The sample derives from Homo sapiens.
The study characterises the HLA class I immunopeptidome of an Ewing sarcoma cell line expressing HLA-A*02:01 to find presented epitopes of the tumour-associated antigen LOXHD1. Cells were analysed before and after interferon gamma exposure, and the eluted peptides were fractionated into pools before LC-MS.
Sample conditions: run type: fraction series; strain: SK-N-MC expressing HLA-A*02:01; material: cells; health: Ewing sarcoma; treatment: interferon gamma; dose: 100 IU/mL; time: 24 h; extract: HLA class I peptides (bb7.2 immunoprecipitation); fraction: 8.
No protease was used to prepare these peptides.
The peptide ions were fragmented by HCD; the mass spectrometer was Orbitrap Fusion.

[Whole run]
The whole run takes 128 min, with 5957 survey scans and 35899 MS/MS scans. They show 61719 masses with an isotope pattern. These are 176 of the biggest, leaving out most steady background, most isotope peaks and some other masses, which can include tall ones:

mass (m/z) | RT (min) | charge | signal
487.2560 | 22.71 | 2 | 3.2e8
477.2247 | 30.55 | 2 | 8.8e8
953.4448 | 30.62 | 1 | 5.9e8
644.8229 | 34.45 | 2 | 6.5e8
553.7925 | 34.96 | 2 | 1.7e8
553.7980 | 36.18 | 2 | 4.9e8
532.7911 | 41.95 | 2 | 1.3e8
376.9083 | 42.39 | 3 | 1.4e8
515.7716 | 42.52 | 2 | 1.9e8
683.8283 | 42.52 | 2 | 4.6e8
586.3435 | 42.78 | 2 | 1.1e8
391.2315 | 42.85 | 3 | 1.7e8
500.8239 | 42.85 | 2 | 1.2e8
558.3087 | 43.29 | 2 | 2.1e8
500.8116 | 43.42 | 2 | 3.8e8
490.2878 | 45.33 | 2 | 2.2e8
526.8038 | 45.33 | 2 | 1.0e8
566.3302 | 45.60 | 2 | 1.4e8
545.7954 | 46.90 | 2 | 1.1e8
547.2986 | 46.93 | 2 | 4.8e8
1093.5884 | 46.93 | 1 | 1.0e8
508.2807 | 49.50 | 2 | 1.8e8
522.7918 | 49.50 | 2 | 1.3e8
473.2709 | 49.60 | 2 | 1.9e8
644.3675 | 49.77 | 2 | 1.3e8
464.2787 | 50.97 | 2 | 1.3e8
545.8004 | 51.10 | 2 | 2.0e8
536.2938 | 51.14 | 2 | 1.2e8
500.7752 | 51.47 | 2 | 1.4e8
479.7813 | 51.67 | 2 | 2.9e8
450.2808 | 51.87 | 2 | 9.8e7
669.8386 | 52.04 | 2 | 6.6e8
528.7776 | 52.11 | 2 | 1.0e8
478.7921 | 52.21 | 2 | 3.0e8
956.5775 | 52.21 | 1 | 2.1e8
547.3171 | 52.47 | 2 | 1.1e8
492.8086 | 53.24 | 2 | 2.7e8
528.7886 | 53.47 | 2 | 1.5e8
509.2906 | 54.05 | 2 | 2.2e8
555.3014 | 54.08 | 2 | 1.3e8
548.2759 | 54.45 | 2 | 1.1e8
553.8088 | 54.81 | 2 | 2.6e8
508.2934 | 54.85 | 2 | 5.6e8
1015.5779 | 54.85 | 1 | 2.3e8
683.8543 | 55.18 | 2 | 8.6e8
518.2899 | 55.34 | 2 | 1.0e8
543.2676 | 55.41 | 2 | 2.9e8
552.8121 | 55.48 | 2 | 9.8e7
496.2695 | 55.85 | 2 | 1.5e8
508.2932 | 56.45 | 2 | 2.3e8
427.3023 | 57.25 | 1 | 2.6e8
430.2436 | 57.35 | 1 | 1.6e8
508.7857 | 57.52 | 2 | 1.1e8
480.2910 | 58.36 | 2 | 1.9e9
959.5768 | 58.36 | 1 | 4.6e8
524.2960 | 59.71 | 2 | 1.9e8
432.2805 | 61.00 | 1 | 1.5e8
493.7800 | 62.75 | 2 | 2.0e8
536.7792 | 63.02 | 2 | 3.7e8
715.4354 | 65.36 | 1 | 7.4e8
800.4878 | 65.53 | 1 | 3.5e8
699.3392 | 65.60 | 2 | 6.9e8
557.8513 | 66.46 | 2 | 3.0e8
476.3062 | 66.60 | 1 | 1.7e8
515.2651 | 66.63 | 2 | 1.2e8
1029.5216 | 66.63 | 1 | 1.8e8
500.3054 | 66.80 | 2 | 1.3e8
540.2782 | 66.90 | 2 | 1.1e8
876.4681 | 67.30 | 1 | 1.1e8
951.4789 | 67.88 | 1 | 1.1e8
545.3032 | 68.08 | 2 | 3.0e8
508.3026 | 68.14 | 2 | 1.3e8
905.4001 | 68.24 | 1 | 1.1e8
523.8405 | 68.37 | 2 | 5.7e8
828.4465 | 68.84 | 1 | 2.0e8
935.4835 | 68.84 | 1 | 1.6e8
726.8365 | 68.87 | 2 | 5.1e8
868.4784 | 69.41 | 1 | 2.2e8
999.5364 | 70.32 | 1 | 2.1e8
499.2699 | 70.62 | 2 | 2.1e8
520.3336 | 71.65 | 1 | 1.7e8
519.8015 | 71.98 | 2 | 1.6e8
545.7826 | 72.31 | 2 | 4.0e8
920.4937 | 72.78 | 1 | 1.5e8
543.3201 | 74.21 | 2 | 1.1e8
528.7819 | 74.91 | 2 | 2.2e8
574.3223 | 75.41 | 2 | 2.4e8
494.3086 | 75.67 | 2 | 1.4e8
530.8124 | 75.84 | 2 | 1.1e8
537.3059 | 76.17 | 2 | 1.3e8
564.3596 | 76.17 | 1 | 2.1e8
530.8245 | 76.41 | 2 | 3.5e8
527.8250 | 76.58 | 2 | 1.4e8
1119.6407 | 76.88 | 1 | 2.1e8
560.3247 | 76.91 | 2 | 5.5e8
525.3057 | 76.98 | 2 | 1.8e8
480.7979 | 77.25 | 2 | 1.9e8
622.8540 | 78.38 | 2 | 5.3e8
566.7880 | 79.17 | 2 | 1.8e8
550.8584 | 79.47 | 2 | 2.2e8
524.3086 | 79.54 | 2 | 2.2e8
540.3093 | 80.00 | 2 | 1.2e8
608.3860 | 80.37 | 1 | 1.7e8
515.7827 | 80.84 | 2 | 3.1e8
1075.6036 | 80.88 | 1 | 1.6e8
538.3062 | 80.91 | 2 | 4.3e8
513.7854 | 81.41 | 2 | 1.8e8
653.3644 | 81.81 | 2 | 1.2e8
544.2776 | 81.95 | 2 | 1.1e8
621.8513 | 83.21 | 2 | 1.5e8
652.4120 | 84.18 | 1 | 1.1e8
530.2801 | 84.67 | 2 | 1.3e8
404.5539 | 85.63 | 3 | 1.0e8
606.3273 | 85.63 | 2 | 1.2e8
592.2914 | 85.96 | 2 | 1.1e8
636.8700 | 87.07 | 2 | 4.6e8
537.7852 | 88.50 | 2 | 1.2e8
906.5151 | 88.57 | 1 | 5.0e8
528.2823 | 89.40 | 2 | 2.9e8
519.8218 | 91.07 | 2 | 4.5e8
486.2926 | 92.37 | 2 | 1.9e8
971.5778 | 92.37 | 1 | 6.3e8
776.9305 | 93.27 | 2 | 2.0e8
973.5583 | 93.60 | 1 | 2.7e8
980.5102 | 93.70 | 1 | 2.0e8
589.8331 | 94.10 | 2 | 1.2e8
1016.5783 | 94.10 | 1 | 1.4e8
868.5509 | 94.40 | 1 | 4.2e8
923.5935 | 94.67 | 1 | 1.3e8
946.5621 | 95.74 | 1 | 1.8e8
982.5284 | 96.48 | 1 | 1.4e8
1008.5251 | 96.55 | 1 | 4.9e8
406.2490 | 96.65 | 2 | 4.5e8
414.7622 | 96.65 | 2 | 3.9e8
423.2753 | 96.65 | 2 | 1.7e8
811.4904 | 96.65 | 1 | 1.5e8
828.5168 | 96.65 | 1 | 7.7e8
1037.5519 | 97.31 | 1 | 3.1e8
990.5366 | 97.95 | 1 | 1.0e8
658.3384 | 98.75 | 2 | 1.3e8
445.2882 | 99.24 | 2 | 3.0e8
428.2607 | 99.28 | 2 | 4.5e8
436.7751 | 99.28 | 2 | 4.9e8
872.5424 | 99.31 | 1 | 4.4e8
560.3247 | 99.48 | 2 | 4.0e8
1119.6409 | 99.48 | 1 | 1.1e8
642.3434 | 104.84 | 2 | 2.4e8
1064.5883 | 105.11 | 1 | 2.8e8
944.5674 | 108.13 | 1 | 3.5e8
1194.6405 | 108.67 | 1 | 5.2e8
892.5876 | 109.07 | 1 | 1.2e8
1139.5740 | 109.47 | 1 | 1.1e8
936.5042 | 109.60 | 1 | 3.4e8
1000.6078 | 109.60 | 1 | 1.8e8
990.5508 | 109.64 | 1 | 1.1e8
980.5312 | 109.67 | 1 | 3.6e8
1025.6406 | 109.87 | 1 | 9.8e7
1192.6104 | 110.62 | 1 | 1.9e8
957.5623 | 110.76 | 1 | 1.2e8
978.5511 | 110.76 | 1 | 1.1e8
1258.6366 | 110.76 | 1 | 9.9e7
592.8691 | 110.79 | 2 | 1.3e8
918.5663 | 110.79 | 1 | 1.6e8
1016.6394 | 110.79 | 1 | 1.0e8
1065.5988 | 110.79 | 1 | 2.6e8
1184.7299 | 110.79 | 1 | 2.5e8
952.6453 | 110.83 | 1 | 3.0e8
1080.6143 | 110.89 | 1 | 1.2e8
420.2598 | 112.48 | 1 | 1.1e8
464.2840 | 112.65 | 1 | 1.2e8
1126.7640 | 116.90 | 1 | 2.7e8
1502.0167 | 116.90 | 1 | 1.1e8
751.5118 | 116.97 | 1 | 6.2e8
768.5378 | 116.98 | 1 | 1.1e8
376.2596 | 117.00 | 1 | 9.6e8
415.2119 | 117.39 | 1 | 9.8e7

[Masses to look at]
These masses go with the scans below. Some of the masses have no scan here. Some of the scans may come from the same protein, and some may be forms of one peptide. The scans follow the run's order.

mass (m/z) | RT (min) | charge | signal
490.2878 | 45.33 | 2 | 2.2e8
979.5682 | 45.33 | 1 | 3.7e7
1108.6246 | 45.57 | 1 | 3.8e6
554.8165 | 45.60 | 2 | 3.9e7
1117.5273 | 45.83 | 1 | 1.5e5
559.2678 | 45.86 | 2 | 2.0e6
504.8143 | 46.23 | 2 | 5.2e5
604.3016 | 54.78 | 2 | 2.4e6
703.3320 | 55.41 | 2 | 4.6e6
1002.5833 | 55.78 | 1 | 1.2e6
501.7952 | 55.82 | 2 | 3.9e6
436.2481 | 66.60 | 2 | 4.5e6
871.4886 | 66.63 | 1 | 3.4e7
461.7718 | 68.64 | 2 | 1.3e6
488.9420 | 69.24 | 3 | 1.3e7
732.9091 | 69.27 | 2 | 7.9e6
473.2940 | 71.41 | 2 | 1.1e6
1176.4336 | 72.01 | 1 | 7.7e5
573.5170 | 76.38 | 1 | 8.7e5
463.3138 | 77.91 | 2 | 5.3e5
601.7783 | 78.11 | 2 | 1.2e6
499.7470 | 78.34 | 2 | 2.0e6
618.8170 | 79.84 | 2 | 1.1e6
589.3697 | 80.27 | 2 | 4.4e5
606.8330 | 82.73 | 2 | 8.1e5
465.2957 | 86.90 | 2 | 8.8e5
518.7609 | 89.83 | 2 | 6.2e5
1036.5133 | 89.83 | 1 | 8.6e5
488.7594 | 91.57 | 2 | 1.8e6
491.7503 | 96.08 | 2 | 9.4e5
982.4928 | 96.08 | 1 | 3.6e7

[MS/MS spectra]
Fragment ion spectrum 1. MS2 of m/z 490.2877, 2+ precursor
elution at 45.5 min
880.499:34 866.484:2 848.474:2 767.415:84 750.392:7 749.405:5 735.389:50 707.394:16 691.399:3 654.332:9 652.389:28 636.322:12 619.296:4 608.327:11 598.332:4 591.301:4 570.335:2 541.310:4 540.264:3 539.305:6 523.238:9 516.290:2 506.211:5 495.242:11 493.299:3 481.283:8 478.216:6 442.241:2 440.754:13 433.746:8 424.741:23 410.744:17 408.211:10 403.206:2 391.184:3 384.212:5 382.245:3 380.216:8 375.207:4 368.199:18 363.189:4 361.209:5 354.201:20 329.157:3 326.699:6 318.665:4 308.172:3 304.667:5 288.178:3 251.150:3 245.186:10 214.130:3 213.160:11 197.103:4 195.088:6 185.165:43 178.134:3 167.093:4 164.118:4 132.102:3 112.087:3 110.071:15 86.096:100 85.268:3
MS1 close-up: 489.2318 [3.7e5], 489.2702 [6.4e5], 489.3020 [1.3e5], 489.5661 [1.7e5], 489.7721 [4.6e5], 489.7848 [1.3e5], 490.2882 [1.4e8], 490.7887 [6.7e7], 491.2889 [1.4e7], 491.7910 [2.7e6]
Peak identities:
- 132.102: y1 +L
- 245.186: y2 +L
- 382.245: y3 +H
- 652.389: y6 +GRG
- 326.699: y6^2
- 767.415: y7 +D
- 384.212: y7^2
- 880.499: y8 +L
- 440.754: y8^2
- 213.160: b2 +VL
- 541.310: b5 +DGR
- 598.332: b6 +G
- 735.389: b7 +H
- 368.199: b7^2
- 848.474: b8 +L
- 424.741: b8^2
- 749.405: y7-H2O
- 750.392: y7-NH3
- 375.207: y7-H2O^2
- 185.165: a2
- 570.335: a6
- 707.394: a7
- 481.283: p-H2O^2
- 167.093: int. GH-CO
- 195.088: int. GH
- 214.130: int. GR
- 251.150: int. HL
- 308.172: int. GHL
- 329.157: int. DGR
- 408.211: int. GRGH
- 442.241: int. LDGR
- 86.096: immonium L/I
- 110.071: immonium H
- 112.087: immonium R-NH3
Interpretation: VLDGRGHLL (99%)
Protein: Large ribosomal subunit protein uL13 (RPL13A, P40429)

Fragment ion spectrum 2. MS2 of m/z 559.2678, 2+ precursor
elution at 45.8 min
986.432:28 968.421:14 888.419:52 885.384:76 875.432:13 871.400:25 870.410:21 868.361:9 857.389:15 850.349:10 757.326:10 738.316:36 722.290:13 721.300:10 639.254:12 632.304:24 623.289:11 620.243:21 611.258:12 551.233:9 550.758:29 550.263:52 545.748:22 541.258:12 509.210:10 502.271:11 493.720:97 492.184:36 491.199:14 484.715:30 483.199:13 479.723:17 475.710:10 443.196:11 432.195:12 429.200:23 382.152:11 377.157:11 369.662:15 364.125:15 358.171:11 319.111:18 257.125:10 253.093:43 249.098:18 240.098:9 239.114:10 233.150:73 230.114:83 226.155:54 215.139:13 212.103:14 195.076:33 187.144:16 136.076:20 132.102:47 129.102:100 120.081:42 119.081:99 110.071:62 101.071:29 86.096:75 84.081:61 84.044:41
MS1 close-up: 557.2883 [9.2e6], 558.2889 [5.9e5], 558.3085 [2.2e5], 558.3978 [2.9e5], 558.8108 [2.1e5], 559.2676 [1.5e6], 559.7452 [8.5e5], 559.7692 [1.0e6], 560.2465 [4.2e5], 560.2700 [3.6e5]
Peak identities:
- 132.102: y1 +L
- 233.150: y2 +T
- 632.304: y5 +HDF
- 888.419: y7 +QQ
- 230.114: b2 +TQ
- 358.171: b3 +Q
- 623.289: b5 +QH
- 738.316: b6 +D
- 369.662: b6^2
- 885.384: b7 +F
- 443.196: b7^2
- 986.432: b8 +T
- 493.720: b8^2
- 215.139: y2-H2O
- 870.410: y7-H2O
- 871.400: y7-NH3
- 212.103: b2-H2O
- 868.361: b7-NH3
- 968.421: b8-H2O
- 484.715: b8-H2O^2
- 857.389: a7
- 550.263: p-H2O^2
- 550.758: p-NH3^2
- 253.093: int. HD
- 257.125: int. QQ
- 509.210: int. QQHD
- 84.044: immonium Q-NH3
- 86.096: immonium L/I
- 101.071: immonium Q
- 110.071: immonium H
- 120.081: immonium F
Interpretation: TQQQHDFTL (99%)
Protein: DNA-dependent protein kinase catalytic subunit (PRKDC, P78527)

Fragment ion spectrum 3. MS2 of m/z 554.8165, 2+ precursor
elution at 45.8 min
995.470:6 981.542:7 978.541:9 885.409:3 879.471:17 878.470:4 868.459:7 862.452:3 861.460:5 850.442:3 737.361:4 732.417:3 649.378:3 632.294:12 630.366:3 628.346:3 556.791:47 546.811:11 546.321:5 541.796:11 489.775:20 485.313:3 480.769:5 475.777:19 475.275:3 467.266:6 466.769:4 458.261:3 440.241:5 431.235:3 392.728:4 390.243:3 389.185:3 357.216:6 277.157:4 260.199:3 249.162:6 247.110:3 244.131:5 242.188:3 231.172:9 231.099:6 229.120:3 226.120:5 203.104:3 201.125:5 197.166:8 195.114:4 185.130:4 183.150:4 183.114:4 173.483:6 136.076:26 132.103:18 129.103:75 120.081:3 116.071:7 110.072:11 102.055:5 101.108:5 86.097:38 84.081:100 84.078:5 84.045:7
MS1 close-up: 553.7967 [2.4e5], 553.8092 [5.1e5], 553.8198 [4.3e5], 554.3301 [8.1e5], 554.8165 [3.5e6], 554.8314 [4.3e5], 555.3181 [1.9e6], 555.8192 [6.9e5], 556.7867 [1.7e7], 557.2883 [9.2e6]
Peak identities:
- 132.103: y1 +L
- 231.172: y2 +V
- 242.188: b2 +KI
- 357.216: b3 +D
- 485.313: b4 +K
- 878.470: b7 +YTE
- 630.366: b5-H2O
- 101.108: a1
- 84.045: immonium E-H2O
- 84.081: immonium K-NH3
- 86.097: immonium L/I
- 102.055: immonium E
- 136.076: immonium Y
Interpretation: KIDKYTEVL (95%)
Protein: Large ribosomal subunit protein uL13 (RPL13A, P40429)

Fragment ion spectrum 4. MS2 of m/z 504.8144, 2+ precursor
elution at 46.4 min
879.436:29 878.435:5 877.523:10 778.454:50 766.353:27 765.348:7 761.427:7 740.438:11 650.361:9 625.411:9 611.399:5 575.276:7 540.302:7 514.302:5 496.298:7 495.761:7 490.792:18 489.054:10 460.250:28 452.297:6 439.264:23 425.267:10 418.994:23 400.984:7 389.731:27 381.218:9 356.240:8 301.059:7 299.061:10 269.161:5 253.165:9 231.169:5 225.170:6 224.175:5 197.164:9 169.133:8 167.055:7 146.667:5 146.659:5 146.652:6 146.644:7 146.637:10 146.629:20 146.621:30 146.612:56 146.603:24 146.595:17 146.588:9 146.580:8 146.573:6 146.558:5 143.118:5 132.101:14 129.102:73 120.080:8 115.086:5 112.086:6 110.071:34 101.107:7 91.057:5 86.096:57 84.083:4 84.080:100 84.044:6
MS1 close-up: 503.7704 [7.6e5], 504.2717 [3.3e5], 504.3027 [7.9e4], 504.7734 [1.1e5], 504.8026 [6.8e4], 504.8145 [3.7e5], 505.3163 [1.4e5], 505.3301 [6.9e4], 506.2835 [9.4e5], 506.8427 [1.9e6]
Peak identities:
- 132.101: y1 +L
- 231.169: y2 +V
- 540.302: y5 +PPD
- 356.240: b3 +KAR
- 778.454: b7
- 389.731: b7^2
- 877.523: b8 +V
- 439.264: b8^2
- 452.297: b4-NH3
- 761.427: b7-NH3
- 381.218: b7-NH3^2
- 101.107: a1
- 496.298: p-NH3^2
- 84.080: immonium K-NH3
- 86.096: immonium L/I
- 112.086: immonium R-NH3
Interpretation: KARLPPDVL (95%)
Protein: DNA-dependent protein kinase catalytic subunit (PRKDC, P78527)

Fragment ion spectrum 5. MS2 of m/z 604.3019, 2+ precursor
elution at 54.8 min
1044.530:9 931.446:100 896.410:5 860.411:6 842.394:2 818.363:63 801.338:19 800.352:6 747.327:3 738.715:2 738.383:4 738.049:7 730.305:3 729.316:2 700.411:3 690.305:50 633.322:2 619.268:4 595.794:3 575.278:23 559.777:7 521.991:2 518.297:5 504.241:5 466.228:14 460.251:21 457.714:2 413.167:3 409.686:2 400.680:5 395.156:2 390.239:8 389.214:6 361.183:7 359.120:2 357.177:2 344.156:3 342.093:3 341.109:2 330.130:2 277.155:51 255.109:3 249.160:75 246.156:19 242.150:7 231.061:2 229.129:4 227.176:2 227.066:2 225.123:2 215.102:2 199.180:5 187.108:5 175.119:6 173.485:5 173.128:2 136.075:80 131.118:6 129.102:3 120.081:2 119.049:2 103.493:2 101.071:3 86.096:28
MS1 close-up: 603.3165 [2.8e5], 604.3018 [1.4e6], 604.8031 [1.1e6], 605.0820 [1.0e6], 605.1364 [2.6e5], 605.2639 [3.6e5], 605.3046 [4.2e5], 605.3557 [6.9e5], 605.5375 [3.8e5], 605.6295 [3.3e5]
Peak identities:
- 246.156: y2 +RA
- 361.183: y3 +D
- 460.251: y4 +V
- 575.278: y5 +D
- 690.305: y6 +D
- 818.363: y7 +Q
- 409.686: y7^2
- 931.446: y8 +L
- 466.228: y8^2
- 1044.530: y9 +L
- 277.155: b2 +YL
- 390.239: b3 +L
- 518.297: b4 +Q
- 633.322: b5 +D
- 559.777: b9^2
- 229.129: y2-NH3
- 344.156: y3-NH3
- 800.352: y7-H2O
- 801.338: y7-NH3
- 400.680: y7-H2O^2
- 457.714: y8-NH3^2
- 249.160: a2
- 595.794: p-NH3^2
- 187.108: int. DV-CO
- 199.180: int. LL-CO
- 215.102: int. DV
- 227.176: int. LL
- 231.061: int. DD
- 242.150: int. LQ
- 330.130: int. DDV
- 357.177: int. LQD
- 359.120: int. QDD
- 86.096: immonium L/I
- 101.071: immonium Q
- 136.075: immonium Y
Interpretation: YLLQDDVDRA (99%)
Protein: DNA-dependent protein kinase catalytic subunit (PRKDC, P78527)

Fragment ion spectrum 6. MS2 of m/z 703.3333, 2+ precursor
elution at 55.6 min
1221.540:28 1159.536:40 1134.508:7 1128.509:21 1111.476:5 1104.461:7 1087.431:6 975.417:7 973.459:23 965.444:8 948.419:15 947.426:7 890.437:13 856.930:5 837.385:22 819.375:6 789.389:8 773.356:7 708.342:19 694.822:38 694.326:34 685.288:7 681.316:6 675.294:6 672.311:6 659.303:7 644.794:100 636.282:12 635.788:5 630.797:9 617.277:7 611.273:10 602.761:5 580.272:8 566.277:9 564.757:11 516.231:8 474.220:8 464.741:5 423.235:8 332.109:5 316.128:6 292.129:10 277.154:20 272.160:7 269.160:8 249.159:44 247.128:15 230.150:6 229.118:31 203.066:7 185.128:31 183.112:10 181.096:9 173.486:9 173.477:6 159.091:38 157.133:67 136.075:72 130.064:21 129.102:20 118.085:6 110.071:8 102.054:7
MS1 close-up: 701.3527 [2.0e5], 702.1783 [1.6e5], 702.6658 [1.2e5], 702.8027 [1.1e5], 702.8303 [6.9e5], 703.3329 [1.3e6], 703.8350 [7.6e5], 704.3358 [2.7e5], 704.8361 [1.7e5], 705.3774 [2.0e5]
Peak identities:
- 118.085: y1 +V
- 247.128: y2 +E
- 789.389: y6
- 890.437: y7 +T
- 1134.508: y9 +DE
- 1221.540: y10 +S
- 611.273: y10^2
- 185.128: b2 +AL
- 272.160: b3 +S
- 516.231: b5 +DE
- 617.277: b6 +T
- 973.459: b9 +KNN
- 1159.536: b10 +W
- 580.272: b10^2
- 644.794: b11^2 +E
- 229.118: y2-H2O
- 602.761: y10-NH3^2
- 659.303: y11-NH3^2
- 635.788: b11-H2O^2
- 636.282: b11-NH3^2
- 157.133: a2
- 694.326: p-H2O^2
- 694.822: p-NH3^2
- 203.066: int. SD
- 230.150: int. TK
- 316.128: int. WE
- 332.109: int. SDE
- 474.220: int. DETK
- 102.054: immonium E
- 159.091: immonium W
Interpretation: ALSDETKNNWEV (99%)
Protein: DNA-dependent protein kinase catalytic subunit (PRKDC, P78527)
Probable co-eluting peptide: YLYQEGNNGPHL (2+), giving y2 269.160, b2 277.154, y4 423.235, y7 708.342, y8 837.385, y9 965.444, y10 1128.509

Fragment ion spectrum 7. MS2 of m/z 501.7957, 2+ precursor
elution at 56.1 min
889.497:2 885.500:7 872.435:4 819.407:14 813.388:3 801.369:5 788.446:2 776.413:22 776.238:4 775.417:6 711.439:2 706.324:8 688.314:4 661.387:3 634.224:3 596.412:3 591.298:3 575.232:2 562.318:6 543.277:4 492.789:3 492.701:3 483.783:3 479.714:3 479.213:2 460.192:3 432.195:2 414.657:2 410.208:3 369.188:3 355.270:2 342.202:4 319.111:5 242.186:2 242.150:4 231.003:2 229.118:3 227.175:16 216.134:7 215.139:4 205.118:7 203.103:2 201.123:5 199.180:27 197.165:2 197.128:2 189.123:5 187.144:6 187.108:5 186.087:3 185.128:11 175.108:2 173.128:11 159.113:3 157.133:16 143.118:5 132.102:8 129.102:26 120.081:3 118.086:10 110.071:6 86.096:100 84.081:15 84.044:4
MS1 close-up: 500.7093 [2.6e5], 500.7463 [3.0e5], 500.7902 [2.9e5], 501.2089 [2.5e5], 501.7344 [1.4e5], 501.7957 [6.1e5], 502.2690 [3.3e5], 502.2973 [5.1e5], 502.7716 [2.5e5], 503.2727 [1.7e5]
Peak identities:
- 118.086: y1 +V
- 205.118: y2 +S
- 242.186: b2 +KI
- 355.270: b3 +L
- 596.412: b5 +QI
- 711.439: b6 +D
- 885.500: b8 +SS
- 187.108: y2-H2O
- 492.789: p-H2O^2
- 84.044: immonium Q-NH3
- 84.081: immonium K-NH3
- 86.096: immonium L/I
Interpretation: KILQIDSSV (95%)
Protein: DNA-dependent protein kinase catalytic subunit (PRKDC, P78527)
Probable co-eluting peptide: LLDVSKTNL (2+), giving y1 132.102, b2 227.175, b3 342.202, y5 562.318, y6 661.387, y7 776.413, y8 889.497

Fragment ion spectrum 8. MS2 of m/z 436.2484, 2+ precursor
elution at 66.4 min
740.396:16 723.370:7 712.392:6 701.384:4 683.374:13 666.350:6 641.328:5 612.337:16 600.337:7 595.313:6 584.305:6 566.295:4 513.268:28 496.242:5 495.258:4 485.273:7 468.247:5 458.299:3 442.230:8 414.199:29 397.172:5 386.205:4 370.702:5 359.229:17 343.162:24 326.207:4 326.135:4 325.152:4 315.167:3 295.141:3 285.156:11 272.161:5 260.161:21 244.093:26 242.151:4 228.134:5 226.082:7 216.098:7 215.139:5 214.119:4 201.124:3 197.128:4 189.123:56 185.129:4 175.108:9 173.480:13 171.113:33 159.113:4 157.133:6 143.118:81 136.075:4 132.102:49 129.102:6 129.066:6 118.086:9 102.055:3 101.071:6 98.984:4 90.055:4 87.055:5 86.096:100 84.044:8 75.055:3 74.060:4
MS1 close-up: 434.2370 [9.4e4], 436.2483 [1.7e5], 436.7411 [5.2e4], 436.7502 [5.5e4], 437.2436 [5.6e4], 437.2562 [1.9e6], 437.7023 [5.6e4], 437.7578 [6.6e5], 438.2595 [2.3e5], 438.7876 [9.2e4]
Peak identities:
- 132.102: y1 +I
- 189.123: y2 +G
- 260.161: y3 +A
- 359.229: y4 +V
- 458.299: y5 +V
- 701.384: y7 +NE
- 171.113: b2 +AV
- 285.156: b3 +N
- 414.199: b4 +E
- 513.268: b5 +V
- 612.337: b6 +V
- 683.374: b7 +A
- 740.396: b8 +G
- 242.151: y3-H2O
- 397.172: b4-NH3
- 495.258: b5-H2O
- 496.242: b5-NH3
- 595.313: b6-NH3
- 666.350: b7-NH3
- 723.370: b8-NH3
- 143.118: a2
- 386.205: a4
- 485.273: a5
- 101.071: int. AG-CO
- 129.066: int. AG
- 214.119: int. VN
- 216.098: int. NE-CO
- 226.082: int. NE-H2O
- 228.134: int. VAG
- 244.093: int. NE
- 325.152: int. VNE-H2O
- 343.162: int. VNE
- 442.230: int. VNEV
- 84.044: immonium E-H2O
- 86.096: immonium L/I
- 87.055: immonium N
- 102.055: immonium E
Interpretation: AVNEVVAGI (99%)
Protein: Mortality factor 4-like protein 1 (MORF4L1, Q9UBU8) (or a close relative)

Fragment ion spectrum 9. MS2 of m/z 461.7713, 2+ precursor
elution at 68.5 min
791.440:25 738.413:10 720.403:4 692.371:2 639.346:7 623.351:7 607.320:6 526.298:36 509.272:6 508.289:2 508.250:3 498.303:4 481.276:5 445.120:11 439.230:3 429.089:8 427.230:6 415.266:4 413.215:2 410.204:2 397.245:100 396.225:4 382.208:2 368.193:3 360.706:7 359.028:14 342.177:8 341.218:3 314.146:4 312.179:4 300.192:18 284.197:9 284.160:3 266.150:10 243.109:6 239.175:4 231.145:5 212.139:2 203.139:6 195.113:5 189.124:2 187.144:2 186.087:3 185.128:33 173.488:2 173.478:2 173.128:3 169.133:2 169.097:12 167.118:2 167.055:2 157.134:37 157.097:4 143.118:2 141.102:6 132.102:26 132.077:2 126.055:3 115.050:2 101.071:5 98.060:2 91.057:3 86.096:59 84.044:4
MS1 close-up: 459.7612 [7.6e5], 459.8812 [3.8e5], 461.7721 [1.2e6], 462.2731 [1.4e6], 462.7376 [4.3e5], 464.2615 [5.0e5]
Peak identities:
- 132.102: y1 +L
- 203.139: y2 +A
- 300.192: y3 +P
- 397.245: y4 +P
- 639.346: y7 +GGQ
- 738.413: y8 +V
- 185.128: b2 +AL
- 284.197: b3 +V
- 341.218: b4 +G
- 526.298: b6 +GQ
- 623.351: b7 +P
- 720.403: b8 +P
- 791.440: b9 +A
- 167.118: b2-H2O
- 508.289: b6-H2O
- 509.272: b6-NH3
- 157.134: a2
- 498.303: a6
- 115.050: int. GG
- 141.102: int. PA-CO
- 157.097: int. VG
- 169.097: int. PA
- 186.087: int. GQ
- 195.113: int. PP
- 243.109: int. GGQ
- 266.150: int. PPA
- 342.177: int. VGGQ
- 84.044: immonium Q-NH3
- 86.096: immonium L/I
- 101.071: immonium Q
Interpretation: ALVGGQPPAL (99%)
Protein: Coiled-coil and C2 domain-containing protein 1A (CC2D1A, Q6P1N0)

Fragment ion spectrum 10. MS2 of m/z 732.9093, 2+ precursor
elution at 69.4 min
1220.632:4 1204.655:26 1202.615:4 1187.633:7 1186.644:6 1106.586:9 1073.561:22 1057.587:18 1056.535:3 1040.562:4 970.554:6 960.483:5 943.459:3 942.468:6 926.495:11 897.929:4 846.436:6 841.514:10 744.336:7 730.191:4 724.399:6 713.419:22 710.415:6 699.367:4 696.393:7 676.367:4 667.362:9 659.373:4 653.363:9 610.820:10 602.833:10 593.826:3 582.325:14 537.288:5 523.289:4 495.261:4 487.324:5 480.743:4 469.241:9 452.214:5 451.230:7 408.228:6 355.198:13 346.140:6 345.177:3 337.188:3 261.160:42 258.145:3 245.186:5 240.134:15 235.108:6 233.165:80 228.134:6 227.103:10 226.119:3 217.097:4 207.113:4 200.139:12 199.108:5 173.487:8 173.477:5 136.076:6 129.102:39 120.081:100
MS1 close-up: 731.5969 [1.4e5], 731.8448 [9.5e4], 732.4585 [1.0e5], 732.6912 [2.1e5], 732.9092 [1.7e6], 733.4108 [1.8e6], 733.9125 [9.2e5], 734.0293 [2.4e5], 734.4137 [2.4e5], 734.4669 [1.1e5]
Peak identities:
- 245.186: y2 +LL
- 487.324: y4 +KN
- 713.419: y6 +PE
- 841.514: y7 +K
- 970.554: y8 +E
- 1057.587: y9 +S
- 1204.655: y10 +F
- 602.833: y10^2
- 659.373: y11^2 +L
- 261.160: b2 +FL
- 408.228: b3 +F
- 495.261: b4 +S
- 1106.586: b9
- 1220.632: b10 +N
- 610.820: b10^2
- 667.362: b11^2 +L
- 696.393: y6-NH3
- 1040.562: y9-NH3
- 1186.644: y10-H2O
- 1187.633: y10-NH3
- 593.826: y10-H2O^2
- 960.483: b8-H2O
- 480.743: b8-H2O^2
- 1202.615: b10-H2O
- 233.165: a2
- 724.399: p-NH3^2
- 199.108: int. PE-CO
- 200.139: int. NL-CO
- 207.113: int. FS-CO
- 217.097: int. FS-H2O
- 227.103: int. PE
- 228.134: int. NL
- 235.108: int. FS
- 240.134: int. EK-H2O
- 258.145: int. EK
- 337.188: int. EKP-H2O
- 345.177: int. SEK
- 355.198: int. EKP
- 469.241: int. PEKN
- 582.325: int. PEKNL
- 120.081: immonium F
Interpretation: FLFSEKPEKNLL (99%)
Protein: DNA-dependent protein kinase catalytic subunit (PRKDC, P78527)

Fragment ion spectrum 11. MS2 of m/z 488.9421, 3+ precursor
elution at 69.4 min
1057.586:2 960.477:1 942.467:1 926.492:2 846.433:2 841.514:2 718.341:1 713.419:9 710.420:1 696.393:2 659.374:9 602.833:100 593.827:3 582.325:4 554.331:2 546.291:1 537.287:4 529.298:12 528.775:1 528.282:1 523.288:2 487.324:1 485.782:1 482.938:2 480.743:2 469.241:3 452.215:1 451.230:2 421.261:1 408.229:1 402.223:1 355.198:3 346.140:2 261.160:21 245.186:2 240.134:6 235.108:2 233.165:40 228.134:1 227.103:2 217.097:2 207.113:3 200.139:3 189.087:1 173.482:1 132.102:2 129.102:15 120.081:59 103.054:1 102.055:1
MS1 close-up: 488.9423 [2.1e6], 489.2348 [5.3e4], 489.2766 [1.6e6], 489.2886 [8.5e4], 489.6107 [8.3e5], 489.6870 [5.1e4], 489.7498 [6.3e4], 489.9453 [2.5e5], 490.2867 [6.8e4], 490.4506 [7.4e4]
The same neutral mass as scan 10, in a different charge state and at about the same time. Shared peaks include that scan's b3, y2, y4, y6, y7, y9, y10^2 and y11^2.
Peak identities:
- 132.102: y1 +L
- 245.186: y2 +L
- 487.324: y4 +KN
- 713.419: y6 +PE
- 841.514: y7 +K
- 421.261: y7^2
- 485.782: y8^2 +E
- 1057.586: y9 +S
- 529.298: y9^2
- 602.833: y10^2 +F
- 402.223: y10^3
- 659.374: y11^2 +L
- 261.160: b2 +FL
- 408.229: b3 +F
- 696.393: y6-NH3
- 593.827: y10-H2O^2
- 960.477: b8-H2O
- 480.743: b8-H2O^2
- 233.165: a2
- 482.938: p-H2O^3
- 200.139: int. NL-CO
- 207.113: int. FS-CO
- 217.097: int. FS-H2O
- 227.103: int. PE
- 228.134: int. NL
- 235.108: int. FS
- 355.198: int. EKP
- 469.241: int. PEKN
- 582.325: int. PEKNL
- 102.055: immonium E
- 120.081: immonium F
Interpretation: FLFSEKPEKNLL (99%)
Protein: DNA-dependent protein kinase catalytic subunit (PRKDC, P78527)

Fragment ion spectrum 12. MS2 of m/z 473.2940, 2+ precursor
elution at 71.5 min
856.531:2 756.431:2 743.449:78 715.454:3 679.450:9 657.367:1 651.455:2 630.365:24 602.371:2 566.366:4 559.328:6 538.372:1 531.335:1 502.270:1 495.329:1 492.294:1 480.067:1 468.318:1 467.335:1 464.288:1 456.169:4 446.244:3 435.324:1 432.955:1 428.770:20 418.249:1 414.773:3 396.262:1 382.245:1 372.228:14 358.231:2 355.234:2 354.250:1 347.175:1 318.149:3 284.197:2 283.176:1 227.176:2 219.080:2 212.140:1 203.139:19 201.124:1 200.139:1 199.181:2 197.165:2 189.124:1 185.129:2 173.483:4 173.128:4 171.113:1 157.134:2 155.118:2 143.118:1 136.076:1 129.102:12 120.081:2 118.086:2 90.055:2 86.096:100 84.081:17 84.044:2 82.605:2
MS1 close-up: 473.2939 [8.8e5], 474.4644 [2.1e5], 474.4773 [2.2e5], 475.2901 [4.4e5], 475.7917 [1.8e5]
Peak identities:
- 90.055: y1 +A
- 203.139: y2 +L
- 347.175: b3 +KM(ox)A
- 446.244: b4 +V
- 559.328: b5 +L
- 630.365: b6 +A
- 743.449: b7 +L
- 372.228: b7^2
- 856.531: b8 +L
- 428.770: b8^2
- 185.129: y2-H2O
- 212.140: b2-CH4SO
- 283.176: b3-CH4SO
- 382.245: b4-CH4SO
- 495.329: b5-CH4SO
- 566.366: b6-CH4SO
- 679.450: b7-CH4SO
- 418.249: a4
- 531.335: a5
- 602.371: a6
- 715.454: a7
- 464.288: p-H2O^2
- 143.118: int. AV-CO
- 171.113: int. AV
- 199.181: int. LL-CO
- 219.080: int. M(ox)A
- 227.176: int. LL
- 284.197: int. AVL
- 318.149: int. M(ox)AV
- 355.234: int. AVLA
- 84.081: immonium K-NH3
- 86.096: immonium L/I
Interpretation: KM(ox)AVLALLA (99%)
Protein: DNA-dependent protein kinase catalytic subunit (PRKDC, P78527)

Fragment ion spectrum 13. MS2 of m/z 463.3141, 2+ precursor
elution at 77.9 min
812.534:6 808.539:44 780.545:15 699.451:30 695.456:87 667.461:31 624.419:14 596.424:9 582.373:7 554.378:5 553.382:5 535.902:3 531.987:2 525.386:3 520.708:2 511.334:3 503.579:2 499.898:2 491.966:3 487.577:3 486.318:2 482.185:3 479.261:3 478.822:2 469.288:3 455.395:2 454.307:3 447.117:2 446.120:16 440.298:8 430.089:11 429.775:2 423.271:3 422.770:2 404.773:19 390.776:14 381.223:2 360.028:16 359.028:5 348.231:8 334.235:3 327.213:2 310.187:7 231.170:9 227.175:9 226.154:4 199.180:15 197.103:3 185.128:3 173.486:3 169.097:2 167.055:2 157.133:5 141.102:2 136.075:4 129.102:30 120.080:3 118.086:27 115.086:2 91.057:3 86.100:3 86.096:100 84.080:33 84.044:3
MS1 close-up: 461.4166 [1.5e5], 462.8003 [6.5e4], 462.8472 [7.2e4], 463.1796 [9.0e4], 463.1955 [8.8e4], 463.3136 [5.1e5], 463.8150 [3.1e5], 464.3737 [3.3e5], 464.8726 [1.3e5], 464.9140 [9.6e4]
Peak identities:
- 118.086: y1 +V
- 231.170: y2 +I
- 699.451: y7
- 812.534: y8 +L
- 227.175: b2 +LL
- 440.298: b4 +GR
- 553.382: b5 +L
- 624.419: b6 +A
- 695.456: b7 +A
- 348.231: b7^2
- 808.539: b8 +I
- 404.773: b8^2
- 423.271: b4-NH3
- 199.180: a2
- 525.386: a5
- 596.424: a6
- 667.461: a7
- 780.545: a8
- 454.307: p-H2O^2
- 157.133: int. LA-CO
- 185.128: int. LA
- 327.213: int. LGR
- 86.096: immonium L/I
Interpretation: LLGRLAAIV (99%)
Protein: Large ribosomal subunit protein uL13 (RPL13A, P40429)

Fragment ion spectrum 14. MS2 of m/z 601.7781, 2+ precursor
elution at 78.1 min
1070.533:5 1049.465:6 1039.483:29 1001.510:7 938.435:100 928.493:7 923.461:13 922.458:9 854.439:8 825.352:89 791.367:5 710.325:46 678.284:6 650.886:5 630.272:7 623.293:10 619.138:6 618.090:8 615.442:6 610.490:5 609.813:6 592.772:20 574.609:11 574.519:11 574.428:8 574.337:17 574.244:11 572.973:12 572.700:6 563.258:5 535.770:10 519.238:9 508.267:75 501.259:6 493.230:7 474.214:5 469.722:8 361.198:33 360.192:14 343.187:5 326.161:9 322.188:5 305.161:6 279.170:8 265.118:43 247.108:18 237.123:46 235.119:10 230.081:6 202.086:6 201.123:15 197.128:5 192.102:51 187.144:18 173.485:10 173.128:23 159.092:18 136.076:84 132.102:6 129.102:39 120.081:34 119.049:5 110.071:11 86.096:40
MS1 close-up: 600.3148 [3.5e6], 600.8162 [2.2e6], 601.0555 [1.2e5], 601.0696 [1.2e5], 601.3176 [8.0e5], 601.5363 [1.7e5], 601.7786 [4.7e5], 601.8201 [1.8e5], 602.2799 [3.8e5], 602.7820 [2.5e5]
Peak identities:
- 322.188: y2 +RF
- 508.267: y3 +W
- 623.293: y4 +D
- 710.325: y5 +S
- 825.352: y6 +D
- 938.435: y7 +I
- 469.722: y7^2
- 1039.483: y8 +T
- 265.118: b2 +YT
- 493.230: b4 +ID
- 519.238: b8^2
- 305.161: y2-NH3
- 247.108: b2-H2O
- 360.192: b3-H2O
- 237.123: a2
- 592.772: p-H2O^2
- 343.187: int. WR
- 86.096: immonium L/I
- 120.081: immonium F
- 136.076: immonium Y
- 159.092: immonium W
Interpretation: YTIDSDWRF (99%)
Protein: DNA-dependent protein kinase catalytic subunit (PRKDC, P78527)

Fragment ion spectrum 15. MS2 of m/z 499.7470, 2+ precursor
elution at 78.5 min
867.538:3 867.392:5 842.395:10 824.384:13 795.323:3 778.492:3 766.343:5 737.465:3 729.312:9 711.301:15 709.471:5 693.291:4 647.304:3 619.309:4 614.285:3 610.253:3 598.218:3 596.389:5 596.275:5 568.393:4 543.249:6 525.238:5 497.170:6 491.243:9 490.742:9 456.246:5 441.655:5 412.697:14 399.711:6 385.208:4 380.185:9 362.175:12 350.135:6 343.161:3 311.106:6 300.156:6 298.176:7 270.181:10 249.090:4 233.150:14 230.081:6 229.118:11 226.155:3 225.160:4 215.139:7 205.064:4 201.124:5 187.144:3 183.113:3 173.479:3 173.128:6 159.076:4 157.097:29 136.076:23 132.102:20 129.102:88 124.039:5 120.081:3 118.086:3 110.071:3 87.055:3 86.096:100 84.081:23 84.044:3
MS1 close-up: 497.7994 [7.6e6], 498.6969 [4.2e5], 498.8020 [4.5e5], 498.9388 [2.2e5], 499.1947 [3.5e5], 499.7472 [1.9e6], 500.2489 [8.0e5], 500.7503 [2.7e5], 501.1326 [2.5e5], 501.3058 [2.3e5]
Peak identities:
- 132.102: y1 +L
- 233.150: y2 +T
- 380.185: y3 +M(ox)
- 543.249: y4 +Y
- 614.285: y5 +A
- 729.312: y6 +D
- 842.395: y7 +I
- 157.097: b2 +GV
- 270.181: b3 +I
- 385.208: b4 +D
- 456.246: b5 +A
- 619.309: b6 +Y
- 766.343: b7 +M(ox)
- 867.392: b8 +T
- 215.139: y2-H2O
- 362.175: y3-H2O
- 525.238: y4-H2O
- 596.275: y5-H2O
- 711.301: y6-H2O
- 824.384: y7-H2O
- 129.102: a2
- 490.742: p-H2O^2
- 201.124: int. ID-CO
- 229.118: int. ID
- 249.090: int. M(ox)T
- 300.156: int. IDA
- 311.106: int. YM(ox)
- 350.135: int. DAY
- 497.170: int. DAYM(ox)
- 86.096: immonium L/I
- 136.076: immonium Y
- 491.243: p-H2O^2 13C
Interpretation: GVIDAYM(ox)TL (99%)
Protein: DNA-dependent protein kinase catalytic subunit (PRKDC, P78527)

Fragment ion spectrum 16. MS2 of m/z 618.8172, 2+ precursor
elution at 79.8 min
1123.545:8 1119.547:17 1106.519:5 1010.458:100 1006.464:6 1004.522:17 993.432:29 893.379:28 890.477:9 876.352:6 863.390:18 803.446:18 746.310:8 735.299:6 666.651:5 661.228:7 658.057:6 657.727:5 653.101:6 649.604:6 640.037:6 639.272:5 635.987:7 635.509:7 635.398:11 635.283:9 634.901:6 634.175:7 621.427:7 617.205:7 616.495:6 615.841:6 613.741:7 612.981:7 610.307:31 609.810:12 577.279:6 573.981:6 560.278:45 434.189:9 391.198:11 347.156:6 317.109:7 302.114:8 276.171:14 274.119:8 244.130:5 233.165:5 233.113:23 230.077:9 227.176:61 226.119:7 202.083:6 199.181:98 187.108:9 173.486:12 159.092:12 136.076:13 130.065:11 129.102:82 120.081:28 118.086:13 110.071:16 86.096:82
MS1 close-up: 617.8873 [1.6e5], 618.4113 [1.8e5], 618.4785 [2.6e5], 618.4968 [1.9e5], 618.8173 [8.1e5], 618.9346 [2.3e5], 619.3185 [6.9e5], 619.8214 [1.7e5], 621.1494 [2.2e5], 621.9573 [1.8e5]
Peak identities:
- 118.086: y1 +V
- 233.113: y2 +D
- 347.156: y3 +N
- 434.189: y4 +S
- 735.299: y6 +DW
- 863.390: y7 +K
- 1010.458: y8 +F
- 1123.545: y9 +L
- 227.176: b2 +LL
- 803.446: b6
- 890.477: b7 +S
- 1004.522: b8 +N
- 1119.547: b9 +D
- 560.278: b9^2
- 993.432: y8-NH3
- 1106.519: y9-NH3
- 199.181: a2
- 609.810: p-H2O^2
- 610.307: p-NH3^2
- 202.083: int. SN
- 230.077: int. ND
- 244.130: int. KD
- 274.119: int. WS
- 276.171: int. FK
- 302.114: int. DW
- 317.109: int. SND
- 391.198: int. FKD
- 577.279: int. FKDW
- 86.096: immonium L/I
- 120.081: immonium F
- 159.092: immonium W
Interpretation: LLFKDWSNDV (99%)
Protein: DNA-dependent protein kinase catalytic subunit (PRKDC, P78527)

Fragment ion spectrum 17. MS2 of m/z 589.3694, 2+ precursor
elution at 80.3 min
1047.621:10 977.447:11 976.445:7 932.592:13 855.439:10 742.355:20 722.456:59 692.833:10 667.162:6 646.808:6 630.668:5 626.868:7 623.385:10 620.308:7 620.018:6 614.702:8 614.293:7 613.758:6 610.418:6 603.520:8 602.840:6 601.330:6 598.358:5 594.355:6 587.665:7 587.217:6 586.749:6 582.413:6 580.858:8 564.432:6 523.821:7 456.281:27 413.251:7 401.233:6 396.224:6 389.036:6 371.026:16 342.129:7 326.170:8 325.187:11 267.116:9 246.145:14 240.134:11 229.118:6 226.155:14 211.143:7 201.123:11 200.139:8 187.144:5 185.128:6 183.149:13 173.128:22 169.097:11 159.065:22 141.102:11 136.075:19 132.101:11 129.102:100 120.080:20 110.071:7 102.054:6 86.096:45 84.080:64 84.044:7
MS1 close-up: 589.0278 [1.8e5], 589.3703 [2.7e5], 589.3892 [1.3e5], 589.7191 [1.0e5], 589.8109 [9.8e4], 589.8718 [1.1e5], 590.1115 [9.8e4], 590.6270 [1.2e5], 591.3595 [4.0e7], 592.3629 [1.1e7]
Peak identities:
- 132.101: y1 +I
- 246.145: y2 +N
- 456.281: y4 +PL
- 413.251: b4
- 623.385: b6 +PI
- 722.456: b7 +V
- 932.592: b9 +PL
- 523.821: b10^2 +N
- 229.118: y2-NH3
- 396.224: b4-NH3
- 580.858: p-NH3^2
- 325.187: int. NPI
- 84.080: immonium K-NH3
- 86.096: immonium L/I
Interpretation: KLGNPIVPLNI (99%)
Protein: DNA-dependent protein kinase catalytic subunit (PRKDC, P78527)

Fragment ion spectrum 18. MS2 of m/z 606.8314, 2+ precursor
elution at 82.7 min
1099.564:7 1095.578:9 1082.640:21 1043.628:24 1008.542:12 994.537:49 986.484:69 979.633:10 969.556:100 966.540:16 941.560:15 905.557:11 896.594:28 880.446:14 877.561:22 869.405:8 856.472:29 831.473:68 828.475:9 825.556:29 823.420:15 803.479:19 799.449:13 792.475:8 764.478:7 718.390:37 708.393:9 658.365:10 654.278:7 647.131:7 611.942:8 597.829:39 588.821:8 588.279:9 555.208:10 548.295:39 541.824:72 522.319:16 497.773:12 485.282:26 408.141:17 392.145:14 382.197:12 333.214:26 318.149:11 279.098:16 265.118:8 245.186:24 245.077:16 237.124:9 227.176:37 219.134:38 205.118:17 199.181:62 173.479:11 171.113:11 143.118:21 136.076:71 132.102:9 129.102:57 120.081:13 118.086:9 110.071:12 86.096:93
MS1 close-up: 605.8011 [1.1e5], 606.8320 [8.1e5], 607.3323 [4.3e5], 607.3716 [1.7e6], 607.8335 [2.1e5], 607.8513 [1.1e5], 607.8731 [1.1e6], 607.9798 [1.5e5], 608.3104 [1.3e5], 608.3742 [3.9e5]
Peak identities:
- 118.086: y1 +V
- 205.118: y2 +S
- 333.214: y3 +K
- 708.393: y6 +EFV
- 823.420: y7 +D
- 986.484: y8 +Y
- 1099.564: y9 +L
- 227.176: b2 +LL
- 880.446: b7
- 1008.542: b8 +K
- 1095.578: b9 +S
- 548.295: b9^2
- 199.181: a2
- 597.829: p-H2O^2
- 392.145: int. DEF
- 408.141: int. YDE
- 555.208: int. YDEF
- 86.096: immonium L/I
- 120.081: immonium F
- 136.076: immonium Y
Interpretation: LLYDEFVKSV (99%)
Protein: DNA-dependent protein kinase catalytic subunit (PRKDC, P78527)

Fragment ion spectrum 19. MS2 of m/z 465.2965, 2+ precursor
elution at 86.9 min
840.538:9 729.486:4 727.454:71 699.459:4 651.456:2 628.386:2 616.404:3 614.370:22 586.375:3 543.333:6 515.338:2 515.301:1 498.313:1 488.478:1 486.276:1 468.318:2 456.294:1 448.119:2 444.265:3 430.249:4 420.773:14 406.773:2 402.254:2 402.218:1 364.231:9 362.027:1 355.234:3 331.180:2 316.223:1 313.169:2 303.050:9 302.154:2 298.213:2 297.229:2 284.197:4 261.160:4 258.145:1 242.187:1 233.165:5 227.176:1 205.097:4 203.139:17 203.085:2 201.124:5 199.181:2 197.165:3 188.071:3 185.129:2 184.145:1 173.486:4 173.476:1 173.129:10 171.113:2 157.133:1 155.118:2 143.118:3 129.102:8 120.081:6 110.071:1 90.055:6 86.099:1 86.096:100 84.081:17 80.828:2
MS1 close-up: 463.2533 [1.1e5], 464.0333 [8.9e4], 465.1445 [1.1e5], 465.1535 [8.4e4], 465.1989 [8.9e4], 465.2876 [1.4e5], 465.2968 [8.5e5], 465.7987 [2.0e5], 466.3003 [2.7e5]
Compared with scan 12, this peptide measures about 16.00 Da lighter. Shared peaks include that scan's y1 and y2. Shifted by that mass: scan 12's b3 to 331.180, b4 to 430.249, b5 to 543.333, b6 to 614.370, b7 to 727.454.
Peak identities:
- 90.055: y1 +A
- 203.139: y2 +L
- 316.223: y3 +L
- 331.180: b3 +KMA
- 430.249: b4 +V
- 543.333: b5 +L
- 614.370: b6 +A
- 727.454: b7 +L
- 364.231: b7^2
- 840.538: b8 +L
- 420.773: b8^2
- 185.129: y2-H2O
- 298.213: y3-H2O
- 313.169: b3-H2O
- 402.254: a4
- 515.338: a5
- 586.375: a6
- 699.459: a7
- 456.294: p-H2O^2
- 143.118: int. AV-CO
- 171.113: int. AV
- 199.181: int. LL-CO
- 203.085: int. MA
- 227.176: int. LL
- 284.197: int. AVL
- 302.154: int. MAV
- 355.234: int. AVLA
- 84.081: immonium K-NH3
- 86.096: immonium L/I
Interpretation: KMAVLALLA (99%)
Protein: DNA-dependent protein kinase catalytic subunit (PRKDC, P78527)

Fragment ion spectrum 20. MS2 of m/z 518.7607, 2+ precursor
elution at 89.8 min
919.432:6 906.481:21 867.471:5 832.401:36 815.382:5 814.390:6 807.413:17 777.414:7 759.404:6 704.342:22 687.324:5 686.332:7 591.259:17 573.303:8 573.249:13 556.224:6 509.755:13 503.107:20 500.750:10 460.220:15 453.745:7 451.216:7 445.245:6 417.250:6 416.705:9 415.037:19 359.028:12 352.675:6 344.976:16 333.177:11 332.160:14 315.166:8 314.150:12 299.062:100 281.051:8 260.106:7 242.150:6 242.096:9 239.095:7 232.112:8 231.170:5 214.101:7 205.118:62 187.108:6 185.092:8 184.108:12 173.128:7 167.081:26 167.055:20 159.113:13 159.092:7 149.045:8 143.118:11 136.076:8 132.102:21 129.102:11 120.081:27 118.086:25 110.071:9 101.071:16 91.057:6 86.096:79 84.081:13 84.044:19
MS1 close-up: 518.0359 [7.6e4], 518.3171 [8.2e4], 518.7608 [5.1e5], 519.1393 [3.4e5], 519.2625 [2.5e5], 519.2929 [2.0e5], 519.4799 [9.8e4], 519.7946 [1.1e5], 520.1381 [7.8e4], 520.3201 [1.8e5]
Peak identities:
- 118.086: y1 +V
- 205.118: y2 +S
- 333.177: y3 +Q
- 777.414: y7
- 260.106: b2 +QM
- 591.259: b5 +PSF
- 704.342: b6 +L
- 832.401: b7 +Q
- 919.432: b8 +S
- 187.108: y2-H2O
- 315.166: y3-H2O
- 759.404: y7-H2O
- 242.096: b2-H2O
- 573.249: b5-H2O
- 686.332: b6-H2O
- 814.390: b7-H2O
- 815.382: b7-NH3
- 101.071: a1
- 232.112: a2
- 509.755: p-H2O^2
- 167.081: int. PS-H2O
- 185.092: int. PS
- 242.150: int. LQ
- 314.150: int. PSF-H2O
- 332.160: int. PSF
- 445.245: int. PSFL
- 573.303: int. PSFLQ
- 84.044: immonium Q-NH3
- 86.096: immonium L/I
- 120.081: immonium F
Interpretation: QMPSFLQSV (99%)
Protein: DNA-dependent protein kinase catalytic subunit (PRKDC, P78527)

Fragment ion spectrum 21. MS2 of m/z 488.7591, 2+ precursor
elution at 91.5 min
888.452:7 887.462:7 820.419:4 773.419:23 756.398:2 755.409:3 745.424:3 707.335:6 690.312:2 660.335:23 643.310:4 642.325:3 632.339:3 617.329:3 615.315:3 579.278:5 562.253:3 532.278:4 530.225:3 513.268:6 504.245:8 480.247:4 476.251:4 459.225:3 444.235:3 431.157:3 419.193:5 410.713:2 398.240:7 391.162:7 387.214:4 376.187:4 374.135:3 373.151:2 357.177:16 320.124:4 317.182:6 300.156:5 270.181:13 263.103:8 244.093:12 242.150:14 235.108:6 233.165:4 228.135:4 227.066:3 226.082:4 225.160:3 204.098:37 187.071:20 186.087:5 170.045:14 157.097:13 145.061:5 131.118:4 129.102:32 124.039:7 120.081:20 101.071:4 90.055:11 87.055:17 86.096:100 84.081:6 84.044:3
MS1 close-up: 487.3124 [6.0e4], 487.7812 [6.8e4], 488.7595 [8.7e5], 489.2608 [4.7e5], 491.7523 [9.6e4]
Peak identities:
- 90.055: y1 +A
- 204.098: y2 +N
- 317.182: y3 +I
- 579.278: y5 +DF
- 707.335: y6 +Q
- 820.419: y7 +I
- 157.097: b2 +GV
- 270.181: b3 +I
- 398.240: b4 +Q
- 513.268: b5 +D
- 660.335: b6 +F
- 773.419: b7 +I
- 887.462: b8 +N
- 186.087: y2-H2O
- 187.071: y2-NH3
- 300.156: y3-NH3
- 562.253: y5-NH3
- 690.312: y6-NH3
- 642.325: b6-H2O
- 643.310: b6-NH3
- 755.409: b7-H2O
- 756.398: b7-NH3
- 129.102: a2
- 632.339: a6
- 745.424: a7
- 480.247: p-NH3^2
- 228.135: int. IN
- 235.108: int. DF-CO
- 242.150: int. IQ
- 244.093: int. QD
- 263.103: int. DF
- 357.177: int. IQD
- 376.187: int. DFI
- 391.162: int. QDF
- 504.245: int. IQDF
- 84.044: immonium Q-NH3
- 86.096: immonium L/I
- 87.055: immonium N
- 101.071: immonium Q
- 120.081: immonium F
Interpretation: GVIQDFINA (99%)
Protein: DNA-dependent protein kinase catalytic subunit (PRKDC, P78527)

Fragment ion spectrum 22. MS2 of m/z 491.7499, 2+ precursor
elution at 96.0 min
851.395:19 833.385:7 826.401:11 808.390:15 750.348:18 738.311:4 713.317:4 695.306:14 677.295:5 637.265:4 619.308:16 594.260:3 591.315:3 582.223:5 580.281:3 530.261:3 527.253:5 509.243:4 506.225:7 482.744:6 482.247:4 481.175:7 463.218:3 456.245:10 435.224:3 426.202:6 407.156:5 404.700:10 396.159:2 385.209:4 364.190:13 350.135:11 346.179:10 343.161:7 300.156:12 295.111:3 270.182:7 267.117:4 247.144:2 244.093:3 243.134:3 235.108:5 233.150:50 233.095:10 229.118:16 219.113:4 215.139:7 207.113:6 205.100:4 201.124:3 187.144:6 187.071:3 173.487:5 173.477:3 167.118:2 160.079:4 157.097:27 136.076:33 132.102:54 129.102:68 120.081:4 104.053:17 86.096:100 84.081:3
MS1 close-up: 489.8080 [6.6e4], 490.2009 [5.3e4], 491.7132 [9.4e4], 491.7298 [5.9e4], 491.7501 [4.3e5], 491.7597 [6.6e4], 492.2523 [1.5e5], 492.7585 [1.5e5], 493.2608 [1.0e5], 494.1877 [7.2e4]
Compared with scan 15, this peptide measures about 15.99 Da lighter. The peaks in common include that scan's b2, b3, b4, b5, b6, y1 and y2. Shifted by that mass: scan 15's b7 to 750.348, b8 to 851.395, y3 to 364.190, y4 to 527.253, y6 to 713.317.
Peak identities:
- 132.102: y1 +L
- 233.150: y2 +T
- 364.190: y3 +M
- 527.253: y4 +Y
- 713.317: y6 +DA
- 826.401: y7 +I
- 157.097: b2 +GV
- 270.182: b3 +I
- 385.209: b4 +D
- 456.245: b5 +A
- 619.308: b6 +Y
- 750.348: b7 +M
- 851.395: b8 +T
- 215.139: y2-H2O
- 346.179: y3-H2O
- 509.243: y4-H2O
- 580.281: y5-H2O
- 695.306: y6-H2O
- 808.390: y7-H2O
- 833.385: b8-H2O
- 129.102: a2
- 591.315: a6
- 482.744: p-H2O^2
- 187.071: int. DA
- 201.124: int. ID-CO
- 205.100: int. MT-CO
- 207.113: int. AY-CO
- 229.118: int. ID
- 233.095: int. MT
- 235.108: int. AY
- 267.117: int. YM-CO
- 295.111: int. YM
- 300.156: int. IDA
- 350.135: int. DAY
- 396.159: int. YMT
- 463.218: int. IDAY
- 481.175: int. DAYM
- 86.096: immonium L/I
- 104.053: immonium M
- 136.076: immonium Y
Interpretation: GVIDAYMTL (99%)
Protein: DNA-dependent protein kinase catalytic subunit (PRKDC, P78527)

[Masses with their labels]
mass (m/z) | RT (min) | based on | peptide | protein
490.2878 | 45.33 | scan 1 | VLDGRGHLL | RPL13A
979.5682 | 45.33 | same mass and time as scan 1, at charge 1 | VLDGRGHLL | RPL13A
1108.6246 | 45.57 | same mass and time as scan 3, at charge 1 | KIDKYTEVL | RPL13A
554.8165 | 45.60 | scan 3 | KIDKYTEVL | RPL13A
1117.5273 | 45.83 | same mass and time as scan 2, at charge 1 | TQQQHDFTL | PRKDC
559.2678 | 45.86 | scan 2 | TQQQHDFTL | PRKDC
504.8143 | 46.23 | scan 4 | KARLPPDVL | PRKDC
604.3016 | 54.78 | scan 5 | YLLQDDVDRA | PRKDC
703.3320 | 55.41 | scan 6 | ALSDETKNNWEV | PRKDC
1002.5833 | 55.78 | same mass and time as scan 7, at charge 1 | KILQIDSSV | PRKDC
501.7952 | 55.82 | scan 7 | KILQIDSSV | PRKDC
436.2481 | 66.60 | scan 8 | AVNEVVAGI | MORF4L1 (or a close relative)
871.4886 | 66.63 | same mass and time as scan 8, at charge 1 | AVNEVVAGI | MORF4L1 (or a close relative)
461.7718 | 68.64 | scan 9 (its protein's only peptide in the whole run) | ALVGGQPPAL | CC2D1A (rests on one peptide)
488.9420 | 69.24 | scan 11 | FLFSEKPEKNLL | PRKDC
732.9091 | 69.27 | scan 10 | FLFSEKPEKNLL | PRKDC
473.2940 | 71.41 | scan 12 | KM(ox)AVLALLA | PRKDC
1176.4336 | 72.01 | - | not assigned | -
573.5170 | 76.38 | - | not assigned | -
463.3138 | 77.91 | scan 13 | LLGRLAAIV | RPL13A
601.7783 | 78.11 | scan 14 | YTIDSDWRF | PRKDC
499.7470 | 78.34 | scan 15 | GVIDAYM(ox)TL | PRKDC
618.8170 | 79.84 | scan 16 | LLFKDWSNDV | PRKDC
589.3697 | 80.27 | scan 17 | KLGNPIVPLNI | PRKDC
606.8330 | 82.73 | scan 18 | LLYDEFVKSV | PRKDC
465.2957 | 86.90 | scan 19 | KMAVLALLA | PRKDC
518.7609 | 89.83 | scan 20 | QMPSFLQSV | PRKDC
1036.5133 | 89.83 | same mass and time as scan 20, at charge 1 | QMPSFLQSV | PRKDC
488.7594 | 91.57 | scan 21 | GVIQDFINA | PRKDC
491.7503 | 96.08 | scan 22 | GVIDAYMTL | PRKDC
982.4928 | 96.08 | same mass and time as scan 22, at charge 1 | GVIDAYMTL | PRKDC

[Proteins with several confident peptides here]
- Scans 1, 3 and 13: 3 peptides of Large ribosomal subunit protein uL13 (RPL13A, P40429). These scans cover residues 8-23 and 188-196 of its 203 residues.
- Scans 2, 4, 5, 6, 7, 10, 11, 12, 14, 15, 16, 17, 18, 19, 20, 21 and 22: 14 peptides of DNA-dependent protein kinase catalytic subunit (PRKDC, P78527). These scans cover residues 409-417, 563-572, 804-815, 1642-1659, 1965-1976, 2132-2142, 2589-2597, 2638-2646, 2913-2921, 3090-3099, 3408-3416, 3566-3574 and 3583-3592 of its 4128 residues.